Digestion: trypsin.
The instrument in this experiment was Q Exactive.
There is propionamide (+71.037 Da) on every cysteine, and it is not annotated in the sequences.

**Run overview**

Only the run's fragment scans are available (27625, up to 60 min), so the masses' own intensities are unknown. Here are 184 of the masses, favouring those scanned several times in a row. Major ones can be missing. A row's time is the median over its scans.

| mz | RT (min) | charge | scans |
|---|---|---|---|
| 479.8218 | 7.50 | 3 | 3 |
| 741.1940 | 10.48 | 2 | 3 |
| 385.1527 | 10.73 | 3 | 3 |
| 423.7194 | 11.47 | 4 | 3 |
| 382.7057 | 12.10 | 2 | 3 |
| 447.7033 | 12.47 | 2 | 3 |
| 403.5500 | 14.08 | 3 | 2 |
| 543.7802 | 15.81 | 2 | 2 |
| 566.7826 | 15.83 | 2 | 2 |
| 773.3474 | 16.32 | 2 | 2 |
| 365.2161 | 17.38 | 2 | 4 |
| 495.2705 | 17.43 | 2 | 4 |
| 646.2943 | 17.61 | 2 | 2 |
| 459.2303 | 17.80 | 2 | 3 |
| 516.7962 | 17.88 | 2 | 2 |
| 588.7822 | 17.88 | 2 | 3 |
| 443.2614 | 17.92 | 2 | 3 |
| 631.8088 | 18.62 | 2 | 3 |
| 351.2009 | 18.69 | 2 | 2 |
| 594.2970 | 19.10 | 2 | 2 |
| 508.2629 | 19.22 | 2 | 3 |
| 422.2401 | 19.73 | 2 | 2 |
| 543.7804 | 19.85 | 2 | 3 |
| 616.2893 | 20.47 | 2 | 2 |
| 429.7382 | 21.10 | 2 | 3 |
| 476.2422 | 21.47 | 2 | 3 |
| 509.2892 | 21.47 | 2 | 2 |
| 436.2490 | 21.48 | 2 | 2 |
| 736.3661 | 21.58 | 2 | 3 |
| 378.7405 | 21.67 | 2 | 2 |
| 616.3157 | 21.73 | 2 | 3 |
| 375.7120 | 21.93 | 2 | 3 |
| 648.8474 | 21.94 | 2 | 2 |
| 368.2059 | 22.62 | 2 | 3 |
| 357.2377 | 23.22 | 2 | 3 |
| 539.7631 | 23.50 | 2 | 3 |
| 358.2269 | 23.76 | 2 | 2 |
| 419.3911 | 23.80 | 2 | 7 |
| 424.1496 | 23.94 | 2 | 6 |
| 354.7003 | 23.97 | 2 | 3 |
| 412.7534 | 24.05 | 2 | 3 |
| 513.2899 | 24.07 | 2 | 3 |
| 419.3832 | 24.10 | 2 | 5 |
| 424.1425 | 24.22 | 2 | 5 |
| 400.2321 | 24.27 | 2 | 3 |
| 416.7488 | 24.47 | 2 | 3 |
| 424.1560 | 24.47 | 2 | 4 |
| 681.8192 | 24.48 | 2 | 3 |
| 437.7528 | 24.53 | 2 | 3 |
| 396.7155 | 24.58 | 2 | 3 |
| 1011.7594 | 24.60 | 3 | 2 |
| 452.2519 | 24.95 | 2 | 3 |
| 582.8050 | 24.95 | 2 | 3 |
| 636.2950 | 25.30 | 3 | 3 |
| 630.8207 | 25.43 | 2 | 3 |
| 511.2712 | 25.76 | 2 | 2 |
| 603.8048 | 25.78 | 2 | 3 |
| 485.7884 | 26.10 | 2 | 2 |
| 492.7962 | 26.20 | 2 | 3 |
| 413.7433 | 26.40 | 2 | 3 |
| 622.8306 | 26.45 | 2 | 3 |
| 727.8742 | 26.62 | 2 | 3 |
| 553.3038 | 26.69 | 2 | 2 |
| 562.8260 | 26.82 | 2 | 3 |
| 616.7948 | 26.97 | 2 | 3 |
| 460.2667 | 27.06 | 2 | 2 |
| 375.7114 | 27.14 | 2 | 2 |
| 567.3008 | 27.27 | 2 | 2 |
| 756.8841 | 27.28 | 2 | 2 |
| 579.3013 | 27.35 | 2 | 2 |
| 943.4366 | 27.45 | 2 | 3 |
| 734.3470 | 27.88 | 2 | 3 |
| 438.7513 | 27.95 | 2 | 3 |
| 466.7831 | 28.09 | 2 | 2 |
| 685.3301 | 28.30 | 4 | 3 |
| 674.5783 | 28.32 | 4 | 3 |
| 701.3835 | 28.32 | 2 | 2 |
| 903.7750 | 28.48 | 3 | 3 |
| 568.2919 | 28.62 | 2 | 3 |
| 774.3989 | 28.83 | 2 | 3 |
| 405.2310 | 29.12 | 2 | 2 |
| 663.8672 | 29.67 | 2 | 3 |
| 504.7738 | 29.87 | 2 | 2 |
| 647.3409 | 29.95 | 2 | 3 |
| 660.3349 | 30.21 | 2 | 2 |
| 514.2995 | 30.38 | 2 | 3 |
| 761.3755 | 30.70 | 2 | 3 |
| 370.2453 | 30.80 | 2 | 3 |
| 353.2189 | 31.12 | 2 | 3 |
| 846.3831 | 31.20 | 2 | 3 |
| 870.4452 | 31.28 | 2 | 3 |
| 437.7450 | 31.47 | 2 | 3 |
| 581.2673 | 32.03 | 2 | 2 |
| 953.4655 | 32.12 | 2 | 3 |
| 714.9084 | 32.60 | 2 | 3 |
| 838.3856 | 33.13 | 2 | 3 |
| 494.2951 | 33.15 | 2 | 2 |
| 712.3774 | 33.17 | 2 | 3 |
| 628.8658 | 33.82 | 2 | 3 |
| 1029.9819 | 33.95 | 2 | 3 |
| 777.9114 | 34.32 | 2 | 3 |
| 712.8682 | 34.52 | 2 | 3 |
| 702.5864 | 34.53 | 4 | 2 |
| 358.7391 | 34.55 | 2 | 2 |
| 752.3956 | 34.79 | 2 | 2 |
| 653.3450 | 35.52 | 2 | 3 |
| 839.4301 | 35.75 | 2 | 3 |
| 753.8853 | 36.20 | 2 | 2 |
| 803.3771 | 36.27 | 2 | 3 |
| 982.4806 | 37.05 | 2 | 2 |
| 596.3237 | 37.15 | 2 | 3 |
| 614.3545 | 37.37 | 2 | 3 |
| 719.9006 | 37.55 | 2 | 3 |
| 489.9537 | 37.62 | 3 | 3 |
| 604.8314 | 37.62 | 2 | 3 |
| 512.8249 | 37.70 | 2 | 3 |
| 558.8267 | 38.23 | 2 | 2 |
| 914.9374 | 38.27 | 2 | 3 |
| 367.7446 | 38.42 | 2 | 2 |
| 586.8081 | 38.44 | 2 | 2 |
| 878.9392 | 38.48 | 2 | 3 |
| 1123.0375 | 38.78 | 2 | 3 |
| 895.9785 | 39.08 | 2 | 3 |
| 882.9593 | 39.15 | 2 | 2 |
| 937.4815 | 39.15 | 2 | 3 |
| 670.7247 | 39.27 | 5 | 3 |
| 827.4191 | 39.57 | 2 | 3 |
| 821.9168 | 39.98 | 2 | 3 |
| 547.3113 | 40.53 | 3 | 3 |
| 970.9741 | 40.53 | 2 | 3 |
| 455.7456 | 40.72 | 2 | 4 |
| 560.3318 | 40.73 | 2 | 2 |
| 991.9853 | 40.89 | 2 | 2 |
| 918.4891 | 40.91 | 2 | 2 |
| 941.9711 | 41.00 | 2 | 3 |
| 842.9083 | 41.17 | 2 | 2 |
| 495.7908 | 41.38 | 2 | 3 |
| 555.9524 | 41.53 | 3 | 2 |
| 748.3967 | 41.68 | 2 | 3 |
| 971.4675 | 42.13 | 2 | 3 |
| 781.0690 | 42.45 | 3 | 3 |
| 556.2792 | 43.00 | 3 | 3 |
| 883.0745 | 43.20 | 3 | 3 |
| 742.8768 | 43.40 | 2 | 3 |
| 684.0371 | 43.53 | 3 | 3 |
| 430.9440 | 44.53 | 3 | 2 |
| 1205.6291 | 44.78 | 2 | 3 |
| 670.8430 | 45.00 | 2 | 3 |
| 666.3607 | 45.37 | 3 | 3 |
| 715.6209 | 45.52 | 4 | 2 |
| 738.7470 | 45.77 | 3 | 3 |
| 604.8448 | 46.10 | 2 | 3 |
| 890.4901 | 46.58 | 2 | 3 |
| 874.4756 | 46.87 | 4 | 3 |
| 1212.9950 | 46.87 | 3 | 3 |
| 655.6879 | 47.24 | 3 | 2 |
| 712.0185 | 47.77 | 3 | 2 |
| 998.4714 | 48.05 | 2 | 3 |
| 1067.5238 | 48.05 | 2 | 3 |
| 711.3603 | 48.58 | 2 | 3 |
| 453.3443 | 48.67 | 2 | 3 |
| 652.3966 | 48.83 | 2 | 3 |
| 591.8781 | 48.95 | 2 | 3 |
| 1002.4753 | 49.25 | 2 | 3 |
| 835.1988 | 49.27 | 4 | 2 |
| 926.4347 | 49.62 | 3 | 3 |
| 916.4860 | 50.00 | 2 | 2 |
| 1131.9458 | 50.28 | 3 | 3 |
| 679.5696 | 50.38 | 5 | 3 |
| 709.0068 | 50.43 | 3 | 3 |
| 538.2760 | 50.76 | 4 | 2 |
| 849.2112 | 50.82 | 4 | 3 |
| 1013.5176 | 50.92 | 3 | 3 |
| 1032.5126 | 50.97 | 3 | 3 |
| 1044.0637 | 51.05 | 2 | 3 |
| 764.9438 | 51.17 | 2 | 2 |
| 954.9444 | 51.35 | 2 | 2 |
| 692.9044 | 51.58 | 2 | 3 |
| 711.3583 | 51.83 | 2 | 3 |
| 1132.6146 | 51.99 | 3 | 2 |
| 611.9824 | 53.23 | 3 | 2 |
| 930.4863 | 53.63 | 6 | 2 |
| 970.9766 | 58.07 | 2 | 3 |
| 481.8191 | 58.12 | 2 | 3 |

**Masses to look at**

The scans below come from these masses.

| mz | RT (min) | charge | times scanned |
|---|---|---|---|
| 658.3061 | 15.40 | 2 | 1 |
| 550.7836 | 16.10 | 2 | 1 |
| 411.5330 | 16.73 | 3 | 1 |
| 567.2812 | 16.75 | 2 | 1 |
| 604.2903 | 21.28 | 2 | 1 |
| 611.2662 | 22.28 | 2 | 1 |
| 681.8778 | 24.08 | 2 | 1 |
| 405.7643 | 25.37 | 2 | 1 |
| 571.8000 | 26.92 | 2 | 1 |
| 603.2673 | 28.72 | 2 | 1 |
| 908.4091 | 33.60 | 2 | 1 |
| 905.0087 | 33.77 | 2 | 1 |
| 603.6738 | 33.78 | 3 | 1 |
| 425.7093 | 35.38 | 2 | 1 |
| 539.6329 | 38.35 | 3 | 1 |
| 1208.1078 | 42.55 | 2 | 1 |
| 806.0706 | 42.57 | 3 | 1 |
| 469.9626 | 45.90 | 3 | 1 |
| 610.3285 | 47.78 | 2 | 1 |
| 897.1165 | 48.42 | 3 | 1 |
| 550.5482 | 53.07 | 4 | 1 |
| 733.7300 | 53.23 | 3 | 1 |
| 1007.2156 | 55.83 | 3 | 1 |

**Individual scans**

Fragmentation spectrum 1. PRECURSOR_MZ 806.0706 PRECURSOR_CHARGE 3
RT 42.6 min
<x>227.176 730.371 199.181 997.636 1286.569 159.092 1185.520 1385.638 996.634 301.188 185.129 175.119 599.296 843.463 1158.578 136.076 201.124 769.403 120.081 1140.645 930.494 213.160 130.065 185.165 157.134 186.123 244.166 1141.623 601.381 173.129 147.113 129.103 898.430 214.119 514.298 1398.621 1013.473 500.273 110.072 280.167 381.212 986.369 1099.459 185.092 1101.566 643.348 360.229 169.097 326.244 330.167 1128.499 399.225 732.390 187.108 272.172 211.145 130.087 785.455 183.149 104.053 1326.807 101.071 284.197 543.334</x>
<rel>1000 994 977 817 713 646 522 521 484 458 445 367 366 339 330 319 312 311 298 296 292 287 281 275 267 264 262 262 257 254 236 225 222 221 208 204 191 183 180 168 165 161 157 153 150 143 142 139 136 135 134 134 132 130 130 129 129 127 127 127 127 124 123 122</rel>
Fragment annotation: y1 +K (147.113), y2 +P (244.166), y3 +G (301.188), y5 +NV (514.298), y6 +E (643.348), y7 +S (730.371), y8 +I (843.463), y9 +S (930.494), y11 +GN (1101.566), y12 +G (1158.578), b2 +LA (185.129), y1-H2O (129.103), y1-NH3 (130.087), a2 (157.134), int(ISE) (330.167), int(PSLT) (399.225), Imm-W (159.092)
Matches:
1. LAPSLTLGCGSWGGNSISENVGPK with an M+1 precursor, 90%

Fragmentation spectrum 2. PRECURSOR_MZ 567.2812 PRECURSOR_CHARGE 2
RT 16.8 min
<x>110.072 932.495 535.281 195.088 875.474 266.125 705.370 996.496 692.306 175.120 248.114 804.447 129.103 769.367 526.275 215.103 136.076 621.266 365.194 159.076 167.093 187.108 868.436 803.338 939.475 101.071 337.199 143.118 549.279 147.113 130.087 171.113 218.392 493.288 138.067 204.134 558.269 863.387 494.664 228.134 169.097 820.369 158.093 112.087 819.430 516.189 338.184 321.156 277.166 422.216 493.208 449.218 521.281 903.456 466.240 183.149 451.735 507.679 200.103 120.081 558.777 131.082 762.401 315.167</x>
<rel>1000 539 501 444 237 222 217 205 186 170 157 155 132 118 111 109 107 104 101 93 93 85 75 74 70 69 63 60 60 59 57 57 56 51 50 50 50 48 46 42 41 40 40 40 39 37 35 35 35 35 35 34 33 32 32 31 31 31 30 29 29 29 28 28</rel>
Fragment annotation: y1 +R (175.120), y2 +Y (338.184), y3 +Q (466.240), y6 +GVM[+15.9949] (769.367), y7 +V (868.436), y8 +A (939.475), y9 +G (996.496), b2 +HG (195.088), b3 +A (266.125), b4 +V (365.194), b5 +G (422.216), b6 +V (521.281), y1-NH3 (158.093), y2-NH3 (321.156), y3-NH3 (449.218), y4-CH4SO (549.279), y6-CH4SO (705.370), y8-CH4SO (875.474), y9-CH4SO (932.495), b3-H2O (248.114), a2 (167.093), a4 (337.199), a6 (493.288), precursor-CH4SO^2 (535.281), int(AV-CO) (143.118), int(AV) (171.113), int(GAV) (228.134), Imm-Q (101.071), Imm-H (110.072), Imm-R-NH3 (112.087), Imm-Y (136.076)
Matches:
1. HGAVGVM[+15.9949]QYR, 99%

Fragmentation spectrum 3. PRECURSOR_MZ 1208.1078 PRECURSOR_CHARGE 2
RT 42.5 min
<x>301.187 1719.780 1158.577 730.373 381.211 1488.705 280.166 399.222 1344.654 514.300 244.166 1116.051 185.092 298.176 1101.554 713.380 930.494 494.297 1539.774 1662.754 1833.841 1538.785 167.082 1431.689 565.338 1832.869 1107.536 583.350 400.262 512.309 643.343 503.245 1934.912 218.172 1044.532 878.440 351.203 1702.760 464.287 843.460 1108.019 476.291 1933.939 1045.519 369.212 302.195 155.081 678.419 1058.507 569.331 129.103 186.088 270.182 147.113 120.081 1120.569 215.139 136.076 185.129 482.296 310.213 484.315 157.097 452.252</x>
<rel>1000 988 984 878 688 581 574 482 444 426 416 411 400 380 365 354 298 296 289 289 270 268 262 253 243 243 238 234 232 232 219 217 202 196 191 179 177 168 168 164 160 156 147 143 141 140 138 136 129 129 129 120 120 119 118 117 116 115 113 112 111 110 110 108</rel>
Fragment annotation: y1 +K (147.113), y2 +P (244.166), y3 +G (301.187), y4 +V (400.262), y5 +N (514.300), y6 +E (643.343), y7 +S (730.373), y8 +I (843.460), y9 +S (930.494), y10 +N (1044.532), y11 +G (1101.554), y12 +G (1158.577), y13 +W (1344.654), y14 +S (1431.689), y15 +G (1488.705), y16 +C (1662.754), y17 +G (1719.780), y18 +L (1832.869), y22^2 (1116.051), b2 +LA (185.129), b4 +PS (369.212), b5 +L (482.296), b6 +T (583.350), y1-H2O (129.103), y17-NH3 (1702.760), y21-H2O^2 (1058.507), y22-NH3^2 (1107.536), b4-H2O (351.203), b5-H2O (464.287), b6-H2O (565.338), b7-H2O (678.419), int(GP) (155.081), int(VG) (157.097), int(PS-H2O) (167.082), int(PS) (185.092), int(LT) (215.139), int(PSL-H2O) (280.166), int(PSL) (298.176), int(PSLT) (399.222), int(PSLTL) (512.309), int(PSLTLG) (569.331)
Matches:
1. LAPSLTLGCGSWGGNSISENVGPK, 99%

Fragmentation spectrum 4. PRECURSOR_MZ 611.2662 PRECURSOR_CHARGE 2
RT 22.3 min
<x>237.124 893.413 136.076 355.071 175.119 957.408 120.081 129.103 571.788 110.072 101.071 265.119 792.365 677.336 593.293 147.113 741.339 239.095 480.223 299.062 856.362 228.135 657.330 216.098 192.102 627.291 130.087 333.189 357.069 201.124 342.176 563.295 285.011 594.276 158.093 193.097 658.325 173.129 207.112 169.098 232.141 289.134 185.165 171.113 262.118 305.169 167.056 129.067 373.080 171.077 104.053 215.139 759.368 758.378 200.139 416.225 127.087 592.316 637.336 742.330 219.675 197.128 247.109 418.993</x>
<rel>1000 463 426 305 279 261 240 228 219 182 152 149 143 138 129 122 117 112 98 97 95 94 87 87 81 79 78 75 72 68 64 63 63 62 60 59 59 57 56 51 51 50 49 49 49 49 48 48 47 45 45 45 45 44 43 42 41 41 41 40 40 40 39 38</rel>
Fragment annotation: y1 +R (175.119), y2 +G (232.141), y3 +T (333.189), y4 +M[+15.9949] (480.223), y5 +F (627.291), y6 +N (741.339), y7 +D (856.362), y8 +T (957.408), b2 +TY (265.119), y1-NH3 (158.093), y4-CH4SO (416.225), y5-CH4SO (563.295), y6-CH4SO (677.336), y7-CH4SO (792.365), y8-CH4SO (893.413), b2-H2O (247.109), a2 (237.124), int(NF) (262.118), Imm-M (104.053), Imm-F (120.081), Imm-Y (136.076)
Matches:
1. TYTDNFM[+15.9949]TGR, 99%

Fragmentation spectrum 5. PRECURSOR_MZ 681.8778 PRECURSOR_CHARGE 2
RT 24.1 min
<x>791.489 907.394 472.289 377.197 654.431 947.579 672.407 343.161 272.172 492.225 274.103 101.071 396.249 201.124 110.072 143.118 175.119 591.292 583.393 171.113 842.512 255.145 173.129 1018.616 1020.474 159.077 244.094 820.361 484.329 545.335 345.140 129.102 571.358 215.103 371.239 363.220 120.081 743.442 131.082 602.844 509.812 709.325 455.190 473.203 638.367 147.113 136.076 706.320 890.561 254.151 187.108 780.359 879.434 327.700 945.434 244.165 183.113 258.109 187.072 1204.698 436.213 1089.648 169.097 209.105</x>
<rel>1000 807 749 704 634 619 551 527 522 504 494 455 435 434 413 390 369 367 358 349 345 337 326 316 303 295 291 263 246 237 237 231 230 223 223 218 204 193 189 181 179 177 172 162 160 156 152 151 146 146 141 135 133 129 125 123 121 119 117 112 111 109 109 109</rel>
Fragment annotation: y1 +R (175.119), y2 +P (272.172), y3 +V (371.239), y4 +I (484.329), y5 +V (583.393), y6 +A (654.431), y7 +H (791.489), y7^2 (396.249), y8 +V (890.561), y9 +G (947.579), y10 +A (1018.616), y10^2 (509.812), y11 +A (1089.648), y11^2 (545.335), y12^2 +D (602.844), y13^2 +A (638.367), b2 +SA (159.077), b3 +D (274.103), b4 +A (345.140), b6 +AG (473.203), b8 +VH (709.325), b9 +A (780.359), b10 +V (879.434), y2-NH3 (255.145), b6-H2O (455.190), a2 (131.082), int(AV-CO) (143.118), int(AV) (171.113), int(AD) (187.072), int(HA) (209.105), int(ADA) (258.109), Imm-H (110.072)
Matches:
1. SADAAGVHAVIVPR, 99%

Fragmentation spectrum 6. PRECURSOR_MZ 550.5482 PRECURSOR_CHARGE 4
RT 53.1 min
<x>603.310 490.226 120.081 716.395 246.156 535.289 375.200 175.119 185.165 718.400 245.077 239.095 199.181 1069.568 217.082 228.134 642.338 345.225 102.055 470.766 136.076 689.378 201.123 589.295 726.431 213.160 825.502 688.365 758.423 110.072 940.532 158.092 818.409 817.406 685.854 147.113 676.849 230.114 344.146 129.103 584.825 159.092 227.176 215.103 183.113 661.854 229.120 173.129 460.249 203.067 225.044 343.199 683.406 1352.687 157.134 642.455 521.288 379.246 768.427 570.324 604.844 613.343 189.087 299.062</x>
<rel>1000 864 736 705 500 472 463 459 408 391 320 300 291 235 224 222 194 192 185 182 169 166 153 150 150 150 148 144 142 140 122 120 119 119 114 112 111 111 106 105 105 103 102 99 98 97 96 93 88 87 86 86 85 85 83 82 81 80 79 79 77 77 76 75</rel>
Fragment annotation: y1 +R (175.119), y2 +A (246.156), y3 +E (375.200), y4 +D (490.226), y5 +I (603.310), y6 +L (716.395), b3 +KLH (379.246), b5 +YA (613.343), b6 +L (726.431), b7 +V (825.502), b8 +D (940.532), b8^2 (470.766), b9 +E (1069.568), b9^2 (535.289), b10^2 +V (584.825), b11^2 +D (642.338), b12^2 +S (685.854), y1-NH3 (158.092), b12-H2O (1352.687), b12-H2O^2 (676.849), int(SI-CO) (173.129), int(SI-H2O) (183.113), int(LV-CO) (185.165), int(IL-CO) (199.181), int(SI) (201.123), int(DS) (203.067), int(LV) (213.160), int(VD) (215.103), int(DE-CO) (217.082), int(IL) (227.176), int(EV) (229.120), int(DE) (245.077), int(VDE) (344.146), Imm-E (102.055), Imm-H (110.072), Imm-Y (136.076)
Matches:
1. KLHYALVDEVDSILIDEAR, 99%

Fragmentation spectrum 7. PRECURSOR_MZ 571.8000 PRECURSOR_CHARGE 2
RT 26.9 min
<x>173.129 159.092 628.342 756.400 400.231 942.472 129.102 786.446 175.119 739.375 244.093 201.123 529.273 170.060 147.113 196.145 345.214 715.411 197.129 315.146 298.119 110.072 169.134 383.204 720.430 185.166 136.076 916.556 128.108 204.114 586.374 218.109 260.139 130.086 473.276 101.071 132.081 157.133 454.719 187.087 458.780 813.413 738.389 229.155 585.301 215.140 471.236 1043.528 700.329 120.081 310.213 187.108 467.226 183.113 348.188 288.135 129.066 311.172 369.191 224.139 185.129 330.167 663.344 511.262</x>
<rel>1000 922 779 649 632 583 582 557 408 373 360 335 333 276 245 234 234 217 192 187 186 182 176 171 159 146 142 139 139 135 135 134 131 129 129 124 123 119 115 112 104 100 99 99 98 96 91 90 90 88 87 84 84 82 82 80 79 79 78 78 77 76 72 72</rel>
Fragment annotation: y1 +R (175.119), y3 +PQ (400.231), y4 +E (529.273), y5 +V (628.342), y6 +Q (756.400), y7 +W (942.472), y8 +T (1043.528), b2 +VT (201.123), y3-NH3 (383.204), y4-H2O (511.262), y6-H2O (738.389), y6-NH3 (739.375), b2-H2O (183.113), b3-H2O (369.191), a2 (173.129), int(TW-CO) (260.139), int(TW) (288.135), int(WQ) (315.146), Imm-Q (101.071), Imm-W (159.092)
Matches:
1. VTWQVEPQR, 99%

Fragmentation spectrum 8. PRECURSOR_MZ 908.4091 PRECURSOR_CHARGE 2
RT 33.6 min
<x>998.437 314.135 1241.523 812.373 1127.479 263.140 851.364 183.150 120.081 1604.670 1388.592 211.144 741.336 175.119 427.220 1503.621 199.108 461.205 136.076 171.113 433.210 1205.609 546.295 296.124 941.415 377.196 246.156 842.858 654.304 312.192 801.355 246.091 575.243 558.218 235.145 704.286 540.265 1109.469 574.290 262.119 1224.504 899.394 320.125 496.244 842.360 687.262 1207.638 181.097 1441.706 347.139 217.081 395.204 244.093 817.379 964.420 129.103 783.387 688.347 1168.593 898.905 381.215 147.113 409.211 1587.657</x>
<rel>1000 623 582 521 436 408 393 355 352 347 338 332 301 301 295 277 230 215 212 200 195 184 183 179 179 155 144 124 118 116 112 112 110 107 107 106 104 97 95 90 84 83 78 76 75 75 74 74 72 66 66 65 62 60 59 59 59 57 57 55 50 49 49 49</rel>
Fragment annotation: y1 +R (175.119), y2 +A (246.156), y3 +M (377.196), y4 +Y (540.265), y5 +N (654.304), y6 +S (741.336), y7 +A (812.373), y8 +E (941.415), y9 +G (998.437), y10 +E (1127.479), y11 +N (1241.523), y12 +F (1388.592), y13 +D (1503.621), y14 +T (1604.670), y15^2 +P (851.364), b2 +LP (211.144), b3 +T (312.192), b4 +D (427.220), b5 +F (574.290), b7 +NE (817.379), y10-H2O (1109.469), y11-NH3 (1224.504), y15-H2O^2 (842.360), y15-NH3^2 (842.858), b4-H2O (409.211), a2 (183.150), a5 (546.295), precursor-H2O^2 (898.905), precursor-NH3^2 (899.394), int(PT-CO) (171.113), int(PT-H2O) (181.097), int(PT) (199.108), int(TD) (217.081), int(NE) (244.093), int(FN) (262.119), int(PTD-H2O) (296.124), int(PTD) (314.135), int(PTDF) (461.205), int(PTDFN) (575.243), int(PTDFNE) (704.286), Imm-F (120.081), Imm-Y (136.076)
Matches:
1. LPTDFNEGEASNYMAR with an M+1 precursor, 99%

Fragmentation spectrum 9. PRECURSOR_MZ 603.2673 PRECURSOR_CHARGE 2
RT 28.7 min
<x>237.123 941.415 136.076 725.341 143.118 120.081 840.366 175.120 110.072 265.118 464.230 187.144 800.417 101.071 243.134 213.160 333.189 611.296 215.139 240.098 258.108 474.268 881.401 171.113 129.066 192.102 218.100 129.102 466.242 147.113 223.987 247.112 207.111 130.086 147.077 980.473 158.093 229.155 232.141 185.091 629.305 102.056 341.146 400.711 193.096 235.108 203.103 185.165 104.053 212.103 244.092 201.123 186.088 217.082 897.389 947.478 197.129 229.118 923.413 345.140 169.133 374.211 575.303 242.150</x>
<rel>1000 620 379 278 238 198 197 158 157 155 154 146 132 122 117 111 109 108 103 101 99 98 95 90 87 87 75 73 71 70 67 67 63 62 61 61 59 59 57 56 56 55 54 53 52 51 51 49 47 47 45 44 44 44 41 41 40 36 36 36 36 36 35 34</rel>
Relative to scan 4, the neutral mass is about 16.00 Da lighter. Shared peaks include scan 4's b2, y1, y2 and y3. Moved by the same mass: scan 4's y4 to 464.230, y5 to 611.296, y6 to 725.341, y7 to 840.366, y8 to 941.415.
Fragment annotation: y1 +R (175.120), y2 +G (232.141), y3 +T (333.189), y4 +M (464.230), y5 +F (611.296), y6 +N (725.341), y7 +D (840.366), y8 +T (941.415), b2 +TY (265.118), y1-NH3 (158.093), y8-H2O (923.413), b2-H2O (247.112), a2 (237.123), int(TD) (217.082), Imm-M (104.053), Imm-F (120.081), Imm-Y (136.076)
Matches:
1. TYTDNFMTGR, 99%

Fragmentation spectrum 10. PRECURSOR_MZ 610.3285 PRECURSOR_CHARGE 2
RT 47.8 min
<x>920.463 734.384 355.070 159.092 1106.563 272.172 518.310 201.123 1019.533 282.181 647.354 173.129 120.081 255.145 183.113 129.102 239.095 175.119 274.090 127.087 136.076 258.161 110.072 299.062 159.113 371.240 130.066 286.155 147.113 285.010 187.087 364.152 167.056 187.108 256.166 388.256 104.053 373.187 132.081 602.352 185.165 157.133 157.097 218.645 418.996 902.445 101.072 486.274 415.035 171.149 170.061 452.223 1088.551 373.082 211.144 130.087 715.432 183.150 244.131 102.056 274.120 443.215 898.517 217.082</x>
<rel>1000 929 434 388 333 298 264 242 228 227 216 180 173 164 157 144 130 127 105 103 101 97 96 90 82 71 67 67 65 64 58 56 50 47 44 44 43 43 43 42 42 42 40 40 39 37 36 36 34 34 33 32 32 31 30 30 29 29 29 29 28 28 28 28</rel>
Fragment annotation: y1 +R (175.119), y2 +P (272.172), y3 +V (371.240), y4 +F (518.310), y5 +E (647.354), y6 +S (734.384), y7 +W (920.463), y8 +V (1019.533), y9 +S (1106.563), b2 +IS (201.123), b4 +VW (486.274), y2-NH3 (255.145), y7-H2O (902.445), y7-NH3^2 (452.223), y9-H2O (1088.551), b2-H2O (183.113), b3-H2O (282.181), a2 (173.129), int(SV-CO) (159.113), int(SV) (187.108), int(SE) (217.082), int(VW-CO) (258.161), int(WS) (274.120), int(VW) (286.155), int(SEF) (364.152), int(SVW) (373.187), Imm-E (102.056), Imm-F (120.081), Imm-W (159.092)
Matches:
1. ISVWSEFVPR, 99%

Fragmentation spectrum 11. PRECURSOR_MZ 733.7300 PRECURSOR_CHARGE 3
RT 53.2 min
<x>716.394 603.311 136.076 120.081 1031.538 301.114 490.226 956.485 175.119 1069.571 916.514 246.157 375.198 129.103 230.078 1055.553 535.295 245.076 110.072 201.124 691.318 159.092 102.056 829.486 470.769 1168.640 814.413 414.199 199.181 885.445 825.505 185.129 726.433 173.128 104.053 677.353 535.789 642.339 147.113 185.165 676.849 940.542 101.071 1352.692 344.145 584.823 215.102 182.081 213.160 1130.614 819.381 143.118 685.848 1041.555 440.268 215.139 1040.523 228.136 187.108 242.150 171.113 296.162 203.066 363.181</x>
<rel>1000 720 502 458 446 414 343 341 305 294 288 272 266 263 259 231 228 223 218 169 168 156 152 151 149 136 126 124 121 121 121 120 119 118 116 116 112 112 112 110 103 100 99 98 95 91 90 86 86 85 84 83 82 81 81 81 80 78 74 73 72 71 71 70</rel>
The same neutral mass as scan 6, at another charge and at about the same time. The peaks in common include that scan's b11^2, b12^2, y1, y2, y3, y4, y5 and y6.
Fragment annotation: y1 +R (175.119), y2 +A (246.157), y3 +E (375.198), y4 +D (490.226), y5 +I (603.311), y6 +L (716.394), y7 +I (829.486), y8 +S (916.514), y9 +D (1031.538), y10 +V (1130.614), b6 (726.433), b7 +V (825.505), b8 +D (940.542), b8^2 (470.769), b9 +E (1069.571), b9^2 (535.295), b10 +V (1168.640), b10^2 (584.823), b11^2 +D (642.339), b12^2 +S (685.848), b12-H2O (1352.692), b12-H2O^2 (676.849), int(SI-CO) (173.128), int(AL) (185.129), int(LV-CO) (185.165), int(VD-CO) (187.108), int(SI) (201.124), int(DS) (203.066), int(LV) (213.160), int(VD) (215.102), int(DE) (245.076), int(VDE) (344.145), Imm-E (102.056), Imm-H (110.072), Imm-Y (136.076), b12-H2O^2 isotope (677.353)
Matches:
1. KLHYALVDEVDSILIDEAR, 99%

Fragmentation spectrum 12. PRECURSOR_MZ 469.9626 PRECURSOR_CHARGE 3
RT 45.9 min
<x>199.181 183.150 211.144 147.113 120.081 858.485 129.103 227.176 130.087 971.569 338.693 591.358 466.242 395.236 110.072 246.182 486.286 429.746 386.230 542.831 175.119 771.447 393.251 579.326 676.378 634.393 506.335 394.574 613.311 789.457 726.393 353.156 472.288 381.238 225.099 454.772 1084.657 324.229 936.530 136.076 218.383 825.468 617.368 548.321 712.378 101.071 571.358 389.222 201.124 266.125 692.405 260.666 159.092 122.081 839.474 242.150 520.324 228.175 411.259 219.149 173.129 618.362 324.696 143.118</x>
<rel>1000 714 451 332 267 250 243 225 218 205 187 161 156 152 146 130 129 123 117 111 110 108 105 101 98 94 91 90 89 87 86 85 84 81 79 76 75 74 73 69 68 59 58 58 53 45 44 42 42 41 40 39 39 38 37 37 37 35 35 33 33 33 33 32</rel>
Fragment annotation: y1 +K (147.113), y2 +V (246.182), y3 +F (393.251), y4 +L (506.335), y5 +Q (634.393), y6 +H (771.447), y6^2 (386.230), y7 +S (858.485), y7^2 (429.746), y8 +L (971.569), y8^2 (486.286), y9 +L (1084.657), y9^2 (542.831), y10^2 +P (591.358), y10^3 (394.574), b2 +LL (227.176), b3 +P (324.229), y1-H2O (129.103), y1-NH3 (130.087), y5-NH3 (617.368), a2 (199.181), int(LS-CO) (173.129), int(LP-CO) (183.150), int(LS) (201.124), int(LP) (211.144), int(SH) (225.099), int(QL) (242.150), int(HQ) (266.125), int(SHQ) (353.156), int(QLF) (389.222), int(PLLS) (411.259), int(LSHQ) (466.242), int(PLLSH) (548.321), int(PLLSHQ) (676.378), Imm-Q (101.071), Imm-H (110.072), Imm-F (120.081)
Matches:
1. LLPLLSHQLFVK, 99%

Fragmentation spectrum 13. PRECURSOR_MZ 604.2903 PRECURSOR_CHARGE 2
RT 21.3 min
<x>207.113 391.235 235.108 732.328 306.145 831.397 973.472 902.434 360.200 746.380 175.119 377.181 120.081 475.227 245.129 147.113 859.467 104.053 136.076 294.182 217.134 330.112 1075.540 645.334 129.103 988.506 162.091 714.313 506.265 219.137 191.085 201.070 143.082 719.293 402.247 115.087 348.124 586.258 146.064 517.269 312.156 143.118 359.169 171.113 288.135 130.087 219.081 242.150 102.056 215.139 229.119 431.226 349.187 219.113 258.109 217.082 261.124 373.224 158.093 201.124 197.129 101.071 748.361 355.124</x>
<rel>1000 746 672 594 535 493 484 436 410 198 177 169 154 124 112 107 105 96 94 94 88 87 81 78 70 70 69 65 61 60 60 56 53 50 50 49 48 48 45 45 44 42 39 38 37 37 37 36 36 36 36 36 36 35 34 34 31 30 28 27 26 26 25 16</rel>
Fragment annotation: y1 +R (175.119), y3 +GQ (360.200), y4 +D (475.227), y6 +EQ (732.328), y7 +V (831.397), y8 +A (902.434), y9 +A (973.472), b2 +SF (235.108), b3 +A (306.145), b4 +A (377.181), y1-NH3 (158.093), y5-NH3 (586.258), y6-H2O (714.313), b3-H2O (288.135), b4-H2O (359.169), a2 (207.113), a4 (349.187), int(AA-CO) (115.087), int(AA) (143.082), int(AV-CO) (143.118), int(AV) (171.113), int(VE-CO) (201.124), int(FA) (219.113), int(VE) (229.119), int(AAV) (242.150), int(EQ) (258.109), Imm-Q (101.071), Imm-E (102.056), Imm-F (120.081)
Matches:
1. SFAAVEQDGQR, 99%

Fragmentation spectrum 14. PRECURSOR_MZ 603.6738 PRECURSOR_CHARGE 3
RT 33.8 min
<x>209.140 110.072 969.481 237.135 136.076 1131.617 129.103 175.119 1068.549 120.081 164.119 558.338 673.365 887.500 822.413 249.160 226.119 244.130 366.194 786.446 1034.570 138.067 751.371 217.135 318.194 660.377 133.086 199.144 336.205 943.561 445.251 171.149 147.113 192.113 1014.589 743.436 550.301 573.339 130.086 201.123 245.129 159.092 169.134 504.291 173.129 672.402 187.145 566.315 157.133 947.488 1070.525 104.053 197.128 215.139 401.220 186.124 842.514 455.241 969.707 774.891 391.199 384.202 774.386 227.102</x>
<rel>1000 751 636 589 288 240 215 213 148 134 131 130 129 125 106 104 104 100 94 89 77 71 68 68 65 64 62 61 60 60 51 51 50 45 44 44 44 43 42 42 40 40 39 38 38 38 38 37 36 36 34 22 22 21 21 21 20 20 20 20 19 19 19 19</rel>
Fragment annotation: y1 +R (175.119), y4 +AQA (445.251), y5 +L (558.338), y6 +D (673.365), y7 +L (786.446), y8 +T (887.500), y9 +F (1034.570), y10 +P (1131.617), y10^2 (566.315), b2 +HV (237.135), b3 +V (336.205), b5 +VD (550.301), b3-H2O (318.194), b6-H2O (660.377), a2 (209.140), int(VV-CO) (171.149), int(TL-CO) (187.145), int(TL-H2O) (197.128), int(VV) (199.144), int(TL) (215.139), int(PF-CO) (217.135), int(DK) (244.130), int(PF) (245.129), Imm-H (110.072), Imm-F (120.081)
Matches:
1. HVVVDKPFTLDLAQAR, 99%
Looks chimeric with: HVFASLFNDR, 2+, precursor 603.31. Ions: b3 (384.202), b4 (455.241), y6 (751.371), y7 (822.413), y8 (969.481), y9 (1068.549)

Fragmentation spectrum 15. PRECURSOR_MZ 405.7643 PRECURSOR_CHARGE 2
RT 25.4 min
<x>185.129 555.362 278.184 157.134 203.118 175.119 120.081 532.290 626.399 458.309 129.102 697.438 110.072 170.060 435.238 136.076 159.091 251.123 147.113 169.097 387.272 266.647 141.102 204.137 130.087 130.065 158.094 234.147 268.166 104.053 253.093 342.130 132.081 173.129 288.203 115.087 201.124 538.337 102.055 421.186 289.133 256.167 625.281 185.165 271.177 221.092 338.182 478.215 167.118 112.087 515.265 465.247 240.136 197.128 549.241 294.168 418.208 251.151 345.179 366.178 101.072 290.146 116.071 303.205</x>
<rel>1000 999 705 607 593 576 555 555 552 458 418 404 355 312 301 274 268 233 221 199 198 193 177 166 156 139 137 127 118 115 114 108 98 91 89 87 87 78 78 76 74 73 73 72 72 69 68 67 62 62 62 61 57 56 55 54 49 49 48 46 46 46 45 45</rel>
Fragment annotation: y1 +R (175.119), y2 +I (288.203), y3 +V (387.272), y4 +A (458.309), y5 +P (555.362), y5^2 (278.184), y6 +A (626.399), y7 +A (697.438), b2 +LA (185.129), b3 +A (256.167), y1-NH3 (158.094), y2-NH3 (271.177), y5-NH3 (538.337), b2-H2O (167.118), a2 (157.134), int(AP-CO) (141.102), int(AP) (169.097), int(AAP) (240.136), int(PAV) (268.166), Imm-R-NH3 (112.087)
Matches:
1. LAAPAVIR, 99%

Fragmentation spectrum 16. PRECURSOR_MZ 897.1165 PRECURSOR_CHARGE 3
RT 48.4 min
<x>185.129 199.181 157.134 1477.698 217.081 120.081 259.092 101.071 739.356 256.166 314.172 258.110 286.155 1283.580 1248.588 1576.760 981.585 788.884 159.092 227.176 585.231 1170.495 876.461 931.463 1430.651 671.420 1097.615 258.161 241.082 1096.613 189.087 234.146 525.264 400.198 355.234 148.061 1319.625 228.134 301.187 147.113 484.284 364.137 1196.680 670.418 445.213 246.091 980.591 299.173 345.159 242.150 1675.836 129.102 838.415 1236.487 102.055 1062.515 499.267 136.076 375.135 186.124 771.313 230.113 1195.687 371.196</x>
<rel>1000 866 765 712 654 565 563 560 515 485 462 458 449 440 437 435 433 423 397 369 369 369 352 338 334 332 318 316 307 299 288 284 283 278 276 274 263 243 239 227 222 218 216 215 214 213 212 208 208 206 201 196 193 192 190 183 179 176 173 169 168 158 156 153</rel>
Fragment annotation: y1 +K (147.113), y2 +S (234.146), y4 +YQ (525.264), y7 +HTL (876.461), y9 +AD (1062.515), y11 +GE (1248.588), y12 +A (1319.625), y14 +GT (1477.698), y14^2 (739.356), y15 +V (1576.760), y15^2 (788.884), y16 +V (1675.836), y16^2 (838.415), y17^2 +W (931.463), b2 +LL (227.176), b3 +Q (355.234), b4 +E (484.284), y1-H2O (129.102), a2 (199.181), int(GTA) (230.113), int(VVG) (256.166), int(AGE) (258.110), int(MNV) (345.159), int(LQE) (371.196), int(EMN) (375.135), int(NVW) (400.198), int(NVWV) (499.267), Imm-Q (101.071), Imm-E (102.055), Imm-Y (136.076), Imm-W (159.092)
Matches:
1. LLQEMNVWVVGTAGEADHTLYQSK, 99%
Looks chimeric with: ALEMIDMHGGDLFSEE, 2+, precursor 897.39. Ions: y1 (148.061), b2 (185.129), b3 (314.172), y3 (364.137), b4 (445.213), b11 (1170.495), y11 (1236.487), b12 (1283.580), b13 (1430.651)

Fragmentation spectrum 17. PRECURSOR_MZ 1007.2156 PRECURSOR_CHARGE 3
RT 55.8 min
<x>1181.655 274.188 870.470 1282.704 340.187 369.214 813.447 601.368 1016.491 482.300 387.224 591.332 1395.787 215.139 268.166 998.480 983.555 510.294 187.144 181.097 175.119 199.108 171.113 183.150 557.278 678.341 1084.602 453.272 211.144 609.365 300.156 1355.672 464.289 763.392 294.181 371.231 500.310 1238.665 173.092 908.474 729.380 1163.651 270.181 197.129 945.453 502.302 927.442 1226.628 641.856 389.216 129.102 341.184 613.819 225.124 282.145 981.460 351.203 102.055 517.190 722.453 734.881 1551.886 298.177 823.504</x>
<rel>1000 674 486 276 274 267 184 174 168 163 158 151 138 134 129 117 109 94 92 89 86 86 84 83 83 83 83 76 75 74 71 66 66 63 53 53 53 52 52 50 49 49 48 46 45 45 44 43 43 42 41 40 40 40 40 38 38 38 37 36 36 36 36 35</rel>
Fragment annotation: y1 +R (175.119), y2 +V (274.188), y3 +D (389.216), y4 +L (502.302), y5 +V (601.368), y7 +PD (813.447), y8 +G (870.470), y9 +L (983.555), y10 +T (1084.602), y11 +P (1181.655), y11^2 (591.332), y12 +T (1282.704), y12^2 (641.856), y13 +L (1395.787), y15 +GV (1551.886), b2 +AT (173.092), b4 +LT (387.224), b5 +I (500.310), b7 +ND (729.380), b9 +SE (945.453), b10 +A (1016.491), b12 +PI (1226.628), b13 +E (1355.672), y11-H2O (1163.651), b3-H2O (268.166), b4-H2O (369.214), b5-H2O (482.300), b9-H2O (927.442), b10-H2O (998.480), int(LG) (171.113), int(TP-H2O) (181.097), int(PI-CO) (183.150), int(TL-CO) (187.144), int(TL-H2O) (197.129), int(TP) (199.108), int(PI) (211.144), int(TL) (215.139), int(LGV) (270.181), int(ELG-H2O) (282.145), int(ELG) (300.156), int(PIE) (340.187), int(GVLT) (371.231), int(PIEL) (453.272), int(PIELG) (510.294), int(PIELGV) (609.365), Imm-E (102.055)
Matches:
1. ATLTINDSEAPIELGVLTPTLGPDVLDVR, 99%

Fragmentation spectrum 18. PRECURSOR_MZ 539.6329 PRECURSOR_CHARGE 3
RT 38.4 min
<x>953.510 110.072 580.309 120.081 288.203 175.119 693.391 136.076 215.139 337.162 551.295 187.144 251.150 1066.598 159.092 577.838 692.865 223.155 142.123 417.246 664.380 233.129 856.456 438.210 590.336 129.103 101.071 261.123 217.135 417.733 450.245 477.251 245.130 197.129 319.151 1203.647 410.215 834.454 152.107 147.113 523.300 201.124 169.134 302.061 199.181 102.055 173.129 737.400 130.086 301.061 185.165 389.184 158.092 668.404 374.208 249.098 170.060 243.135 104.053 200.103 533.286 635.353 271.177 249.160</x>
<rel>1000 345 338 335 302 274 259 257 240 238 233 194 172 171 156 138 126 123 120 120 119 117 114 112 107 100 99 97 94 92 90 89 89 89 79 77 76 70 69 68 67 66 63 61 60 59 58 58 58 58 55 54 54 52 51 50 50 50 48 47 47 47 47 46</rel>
Fragment annotation: y1 +R (175.119), y2 +I (288.203), y3 +E (417.246), y4 +Y (580.309), y5 +L (693.391), y6 +Y (856.456), y7 +P (953.510), y8 +L (1066.598), y9 +H (1203.647), b2 +LT (215.139), b5 +AQH (551.295), b6 +L (664.380), y1-NH3 (158.092), y2-NH3 (271.177), y11-H2O^2 (692.865), b2-H2O (197.129), b5-H2O (533.286), a2 (187.144), a5 (523.300), int(AQ) (200.103), int(HL-CO) (223.155), int(PY-CO) (233.129), int(EI) (243.135), int(HL) (251.150), int(PY) (261.123), int(AQH) (337.162), int(LPY) (374.208), int(TAQH) (438.210), int(AQHL) (450.245), Imm-Q (101.071), Imm-E (102.055), Imm-H (110.072), Imm-Y (136.076)
Matches:
1. LTAQHLPYLYEIR, 99%

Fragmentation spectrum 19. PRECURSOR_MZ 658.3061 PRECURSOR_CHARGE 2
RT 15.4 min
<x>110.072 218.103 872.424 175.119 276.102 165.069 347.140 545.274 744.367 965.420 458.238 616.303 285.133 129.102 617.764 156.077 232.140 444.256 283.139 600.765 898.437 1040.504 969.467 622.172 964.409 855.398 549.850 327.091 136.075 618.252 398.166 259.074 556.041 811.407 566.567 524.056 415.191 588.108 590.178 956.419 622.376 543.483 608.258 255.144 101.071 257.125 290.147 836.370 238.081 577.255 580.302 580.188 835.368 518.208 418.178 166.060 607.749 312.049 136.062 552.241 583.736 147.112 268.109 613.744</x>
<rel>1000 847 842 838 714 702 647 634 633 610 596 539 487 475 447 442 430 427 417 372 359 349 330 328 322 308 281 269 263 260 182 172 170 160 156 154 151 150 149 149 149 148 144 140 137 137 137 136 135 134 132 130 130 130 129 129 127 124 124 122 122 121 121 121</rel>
Fragment annotation: y1 +H (156.077), y2 +T (257.125), y7 (811.407), y8 +S (898.437), y9 +A (969.467), y10 +A (1040.504), b2 +M[+15.9949]Q (276.102), b3 +A (347.140), b4 +A (418.178), b2-NH3 (259.074), b3-CH4SO (283.139), Imm-Q (101.071), Imm-H (110.072)
Matches:
1. M[+15.9949]QAASGQLQQTH, 99%

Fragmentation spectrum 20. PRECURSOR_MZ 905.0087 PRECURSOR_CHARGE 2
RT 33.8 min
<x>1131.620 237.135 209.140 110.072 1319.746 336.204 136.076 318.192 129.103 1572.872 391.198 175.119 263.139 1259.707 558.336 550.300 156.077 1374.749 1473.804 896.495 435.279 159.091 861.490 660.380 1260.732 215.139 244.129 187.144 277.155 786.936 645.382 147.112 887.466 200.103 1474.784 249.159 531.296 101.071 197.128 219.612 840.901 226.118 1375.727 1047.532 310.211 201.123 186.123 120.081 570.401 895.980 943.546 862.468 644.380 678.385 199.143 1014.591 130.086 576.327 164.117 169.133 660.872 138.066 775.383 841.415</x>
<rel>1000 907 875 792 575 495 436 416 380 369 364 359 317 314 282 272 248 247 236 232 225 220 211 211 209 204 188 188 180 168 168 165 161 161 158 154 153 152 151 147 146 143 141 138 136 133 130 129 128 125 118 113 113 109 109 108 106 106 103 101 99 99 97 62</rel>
The same neutral mass as scan 14, in a different charge state and at about the same time. The peaks in common include that scan's b2, b3, b5, y1, y5 and y10.
Fragment annotation: y1 +R (175.119), y5 (558.336), y10 (1131.620), y11 +K (1259.707), y12 +D (1374.749), y13 +V (1473.804), y14 +V (1572.872), y14^2 (786.936), b2 +HV (237.135), b3 +V (336.204), b4 +V (435.279), b5 +D (550.300), b6 +K (678.385), b3-H2O (318.192), b6-H2O (660.380), a2 (209.140), precursor-NH3^2 (896.495), int(TL-CO) (187.144), int(TL-H2O) (197.128), int(VV) (199.143), int(AQ) (200.103), int(TL) (215.139), int(DK) (244.129), Imm-Q (101.071), Imm-H (110.072), Imm-F (120.081)
Matches:
1. HVVVDKPFTLDLAQAR, 90%

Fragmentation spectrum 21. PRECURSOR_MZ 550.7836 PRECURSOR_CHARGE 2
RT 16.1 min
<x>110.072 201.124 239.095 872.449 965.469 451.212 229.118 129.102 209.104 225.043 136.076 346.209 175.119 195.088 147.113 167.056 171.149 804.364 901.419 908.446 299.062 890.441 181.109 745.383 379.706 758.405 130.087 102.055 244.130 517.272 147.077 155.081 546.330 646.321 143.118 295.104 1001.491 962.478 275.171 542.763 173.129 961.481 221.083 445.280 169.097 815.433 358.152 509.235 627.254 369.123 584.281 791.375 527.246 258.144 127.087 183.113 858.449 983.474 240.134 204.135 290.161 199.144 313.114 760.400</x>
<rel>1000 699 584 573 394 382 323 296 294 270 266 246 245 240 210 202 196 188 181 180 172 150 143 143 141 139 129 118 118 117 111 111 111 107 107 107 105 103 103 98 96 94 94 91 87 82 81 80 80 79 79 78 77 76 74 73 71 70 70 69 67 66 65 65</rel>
Fragment annotation: y1 +K (147.113), y2 +Q (275.171), y3 +A (346.209), y4 +V (445.280), y5 +T (546.330), y7 +PD (758.405), y7^2 (379.706), y8 +G (815.433), y9 +G (872.449), y10 +E (1001.491), b2 +VE (229.118), y1-H2O (129.102), y1-NH3 (130.087), y10-H2O (983.474), a2 (201.124), a3 (258.144), Imm-E (102.055)
Matches:
1. VEGGPDTVAQK, 99%

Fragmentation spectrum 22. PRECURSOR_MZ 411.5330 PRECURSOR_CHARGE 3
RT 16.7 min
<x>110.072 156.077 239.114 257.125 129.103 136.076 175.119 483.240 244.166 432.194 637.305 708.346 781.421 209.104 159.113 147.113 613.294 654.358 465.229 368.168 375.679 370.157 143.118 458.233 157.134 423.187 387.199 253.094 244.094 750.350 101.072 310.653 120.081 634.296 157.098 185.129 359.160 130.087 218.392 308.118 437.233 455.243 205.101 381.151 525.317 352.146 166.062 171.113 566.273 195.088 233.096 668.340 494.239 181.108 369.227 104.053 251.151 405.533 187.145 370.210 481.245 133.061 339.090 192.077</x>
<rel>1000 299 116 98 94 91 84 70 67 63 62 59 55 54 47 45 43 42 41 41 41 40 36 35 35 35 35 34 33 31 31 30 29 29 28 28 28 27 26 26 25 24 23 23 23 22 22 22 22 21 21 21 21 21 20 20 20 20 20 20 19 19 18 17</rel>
Fragment annotation: y1 +H (156.077), y2 +T (257.125), y3 +I (370.210), y5 +DQ (613.294), y6 +H (750.350), y6^2 (375.679), b2 +HT (239.114), b3 +M (370.157), b4 +I (483.240), b5^2 +H (310.653), b6^2 +D (368.168), b7^2 +Q (432.194), y4-NH3 (481.245), b3-H2O (352.146), b4-H2O (465.229), b6-H2O^2 (359.160), b7-H2O^2 (423.187), a4 (455.243), precursor-H2O^3 (405.533), int(TM-CO) (205.101), int(TM) (233.096), int(DQ) (244.094), int(IH) (251.151), int(HD) (253.094), int(HDQ) (381.151), int(IHDQ) (494.239), Imm-Q (101.072), Imm-M (104.053), Imm-H (110.072)
Matches:
1. HTMIHDQITH, 99%

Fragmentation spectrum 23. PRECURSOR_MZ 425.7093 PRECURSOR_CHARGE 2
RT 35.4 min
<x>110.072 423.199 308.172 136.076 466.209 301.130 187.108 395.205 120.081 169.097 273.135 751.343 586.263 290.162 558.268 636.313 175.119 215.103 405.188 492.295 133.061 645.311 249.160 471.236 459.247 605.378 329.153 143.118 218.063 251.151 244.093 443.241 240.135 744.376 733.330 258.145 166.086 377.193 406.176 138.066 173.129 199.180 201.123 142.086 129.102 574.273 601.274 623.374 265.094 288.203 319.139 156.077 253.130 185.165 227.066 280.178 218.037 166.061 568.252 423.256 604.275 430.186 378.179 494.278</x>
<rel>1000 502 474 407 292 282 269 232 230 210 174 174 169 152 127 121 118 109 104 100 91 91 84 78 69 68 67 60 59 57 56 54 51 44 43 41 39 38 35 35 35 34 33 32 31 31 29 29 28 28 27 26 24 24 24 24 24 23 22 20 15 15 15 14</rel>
Fragment annotation: y1 +F (166.086), y2 +Y (329.153), y3 +H (466.209), y5 +GL (636.313), y6 +D (751.343), b2 +VD (215.103), y6-H2O (733.330), a2 (187.108), int(GLH) (308.172), int(DGLH) (423.199), int(GLHY) (471.236), Imm-H (110.072), Imm-F (120.081), Imm-Y (136.076)
Matches:
1. VDGLHYF, 95%

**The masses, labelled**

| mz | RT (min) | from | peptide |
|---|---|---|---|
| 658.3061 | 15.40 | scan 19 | M[+15.9949]QAASGQLQQTH |
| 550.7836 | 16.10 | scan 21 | VEGGPDTVAQK |
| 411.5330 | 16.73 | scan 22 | HTMIHDQITH |
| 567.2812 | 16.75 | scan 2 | HGAVGVM[+15.9949]QYR |
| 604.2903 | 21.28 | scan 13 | SFAAVEQDGQR |
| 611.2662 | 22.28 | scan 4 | TYTDNFM[+15.9949]TGR |
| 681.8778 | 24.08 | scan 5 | SADAAGVHAVIVPR |
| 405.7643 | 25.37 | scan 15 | LAAPAVIR |
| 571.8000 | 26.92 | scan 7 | VTWQVEPQR |
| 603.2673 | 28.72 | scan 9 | TYTDNFMTGR |
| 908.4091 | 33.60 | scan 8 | LPTDFNEGEASNYMAR with an M+1 precursor |
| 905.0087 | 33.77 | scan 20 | HVVVDKPFTLDLAQAR |
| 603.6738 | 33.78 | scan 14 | HVVVDKPFTLDLAQAR |
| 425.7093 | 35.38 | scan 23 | VDGLHYF |
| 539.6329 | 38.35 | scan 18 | LTAQHLPYLYEIR |
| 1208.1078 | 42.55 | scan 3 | LAPSLTLGCGSWGGNSISENVGPK |
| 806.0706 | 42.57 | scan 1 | LAPSLTLGCGSWGGNSISENVGPK with an M+1 precursor |
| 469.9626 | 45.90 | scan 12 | LLPLLSHQLFVK |
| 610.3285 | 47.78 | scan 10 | ISVWSEFVPR |
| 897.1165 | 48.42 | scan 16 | LLQEMNVWVVGTAGEADHTLYQSK |
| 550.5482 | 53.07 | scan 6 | KLHYALVDEVDSILIDEAR |
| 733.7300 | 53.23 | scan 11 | KLHYALVDEVDSILIDEAR |
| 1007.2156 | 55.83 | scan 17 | ATLTINDSEAPIELGVLTPTLGPDVLDVR |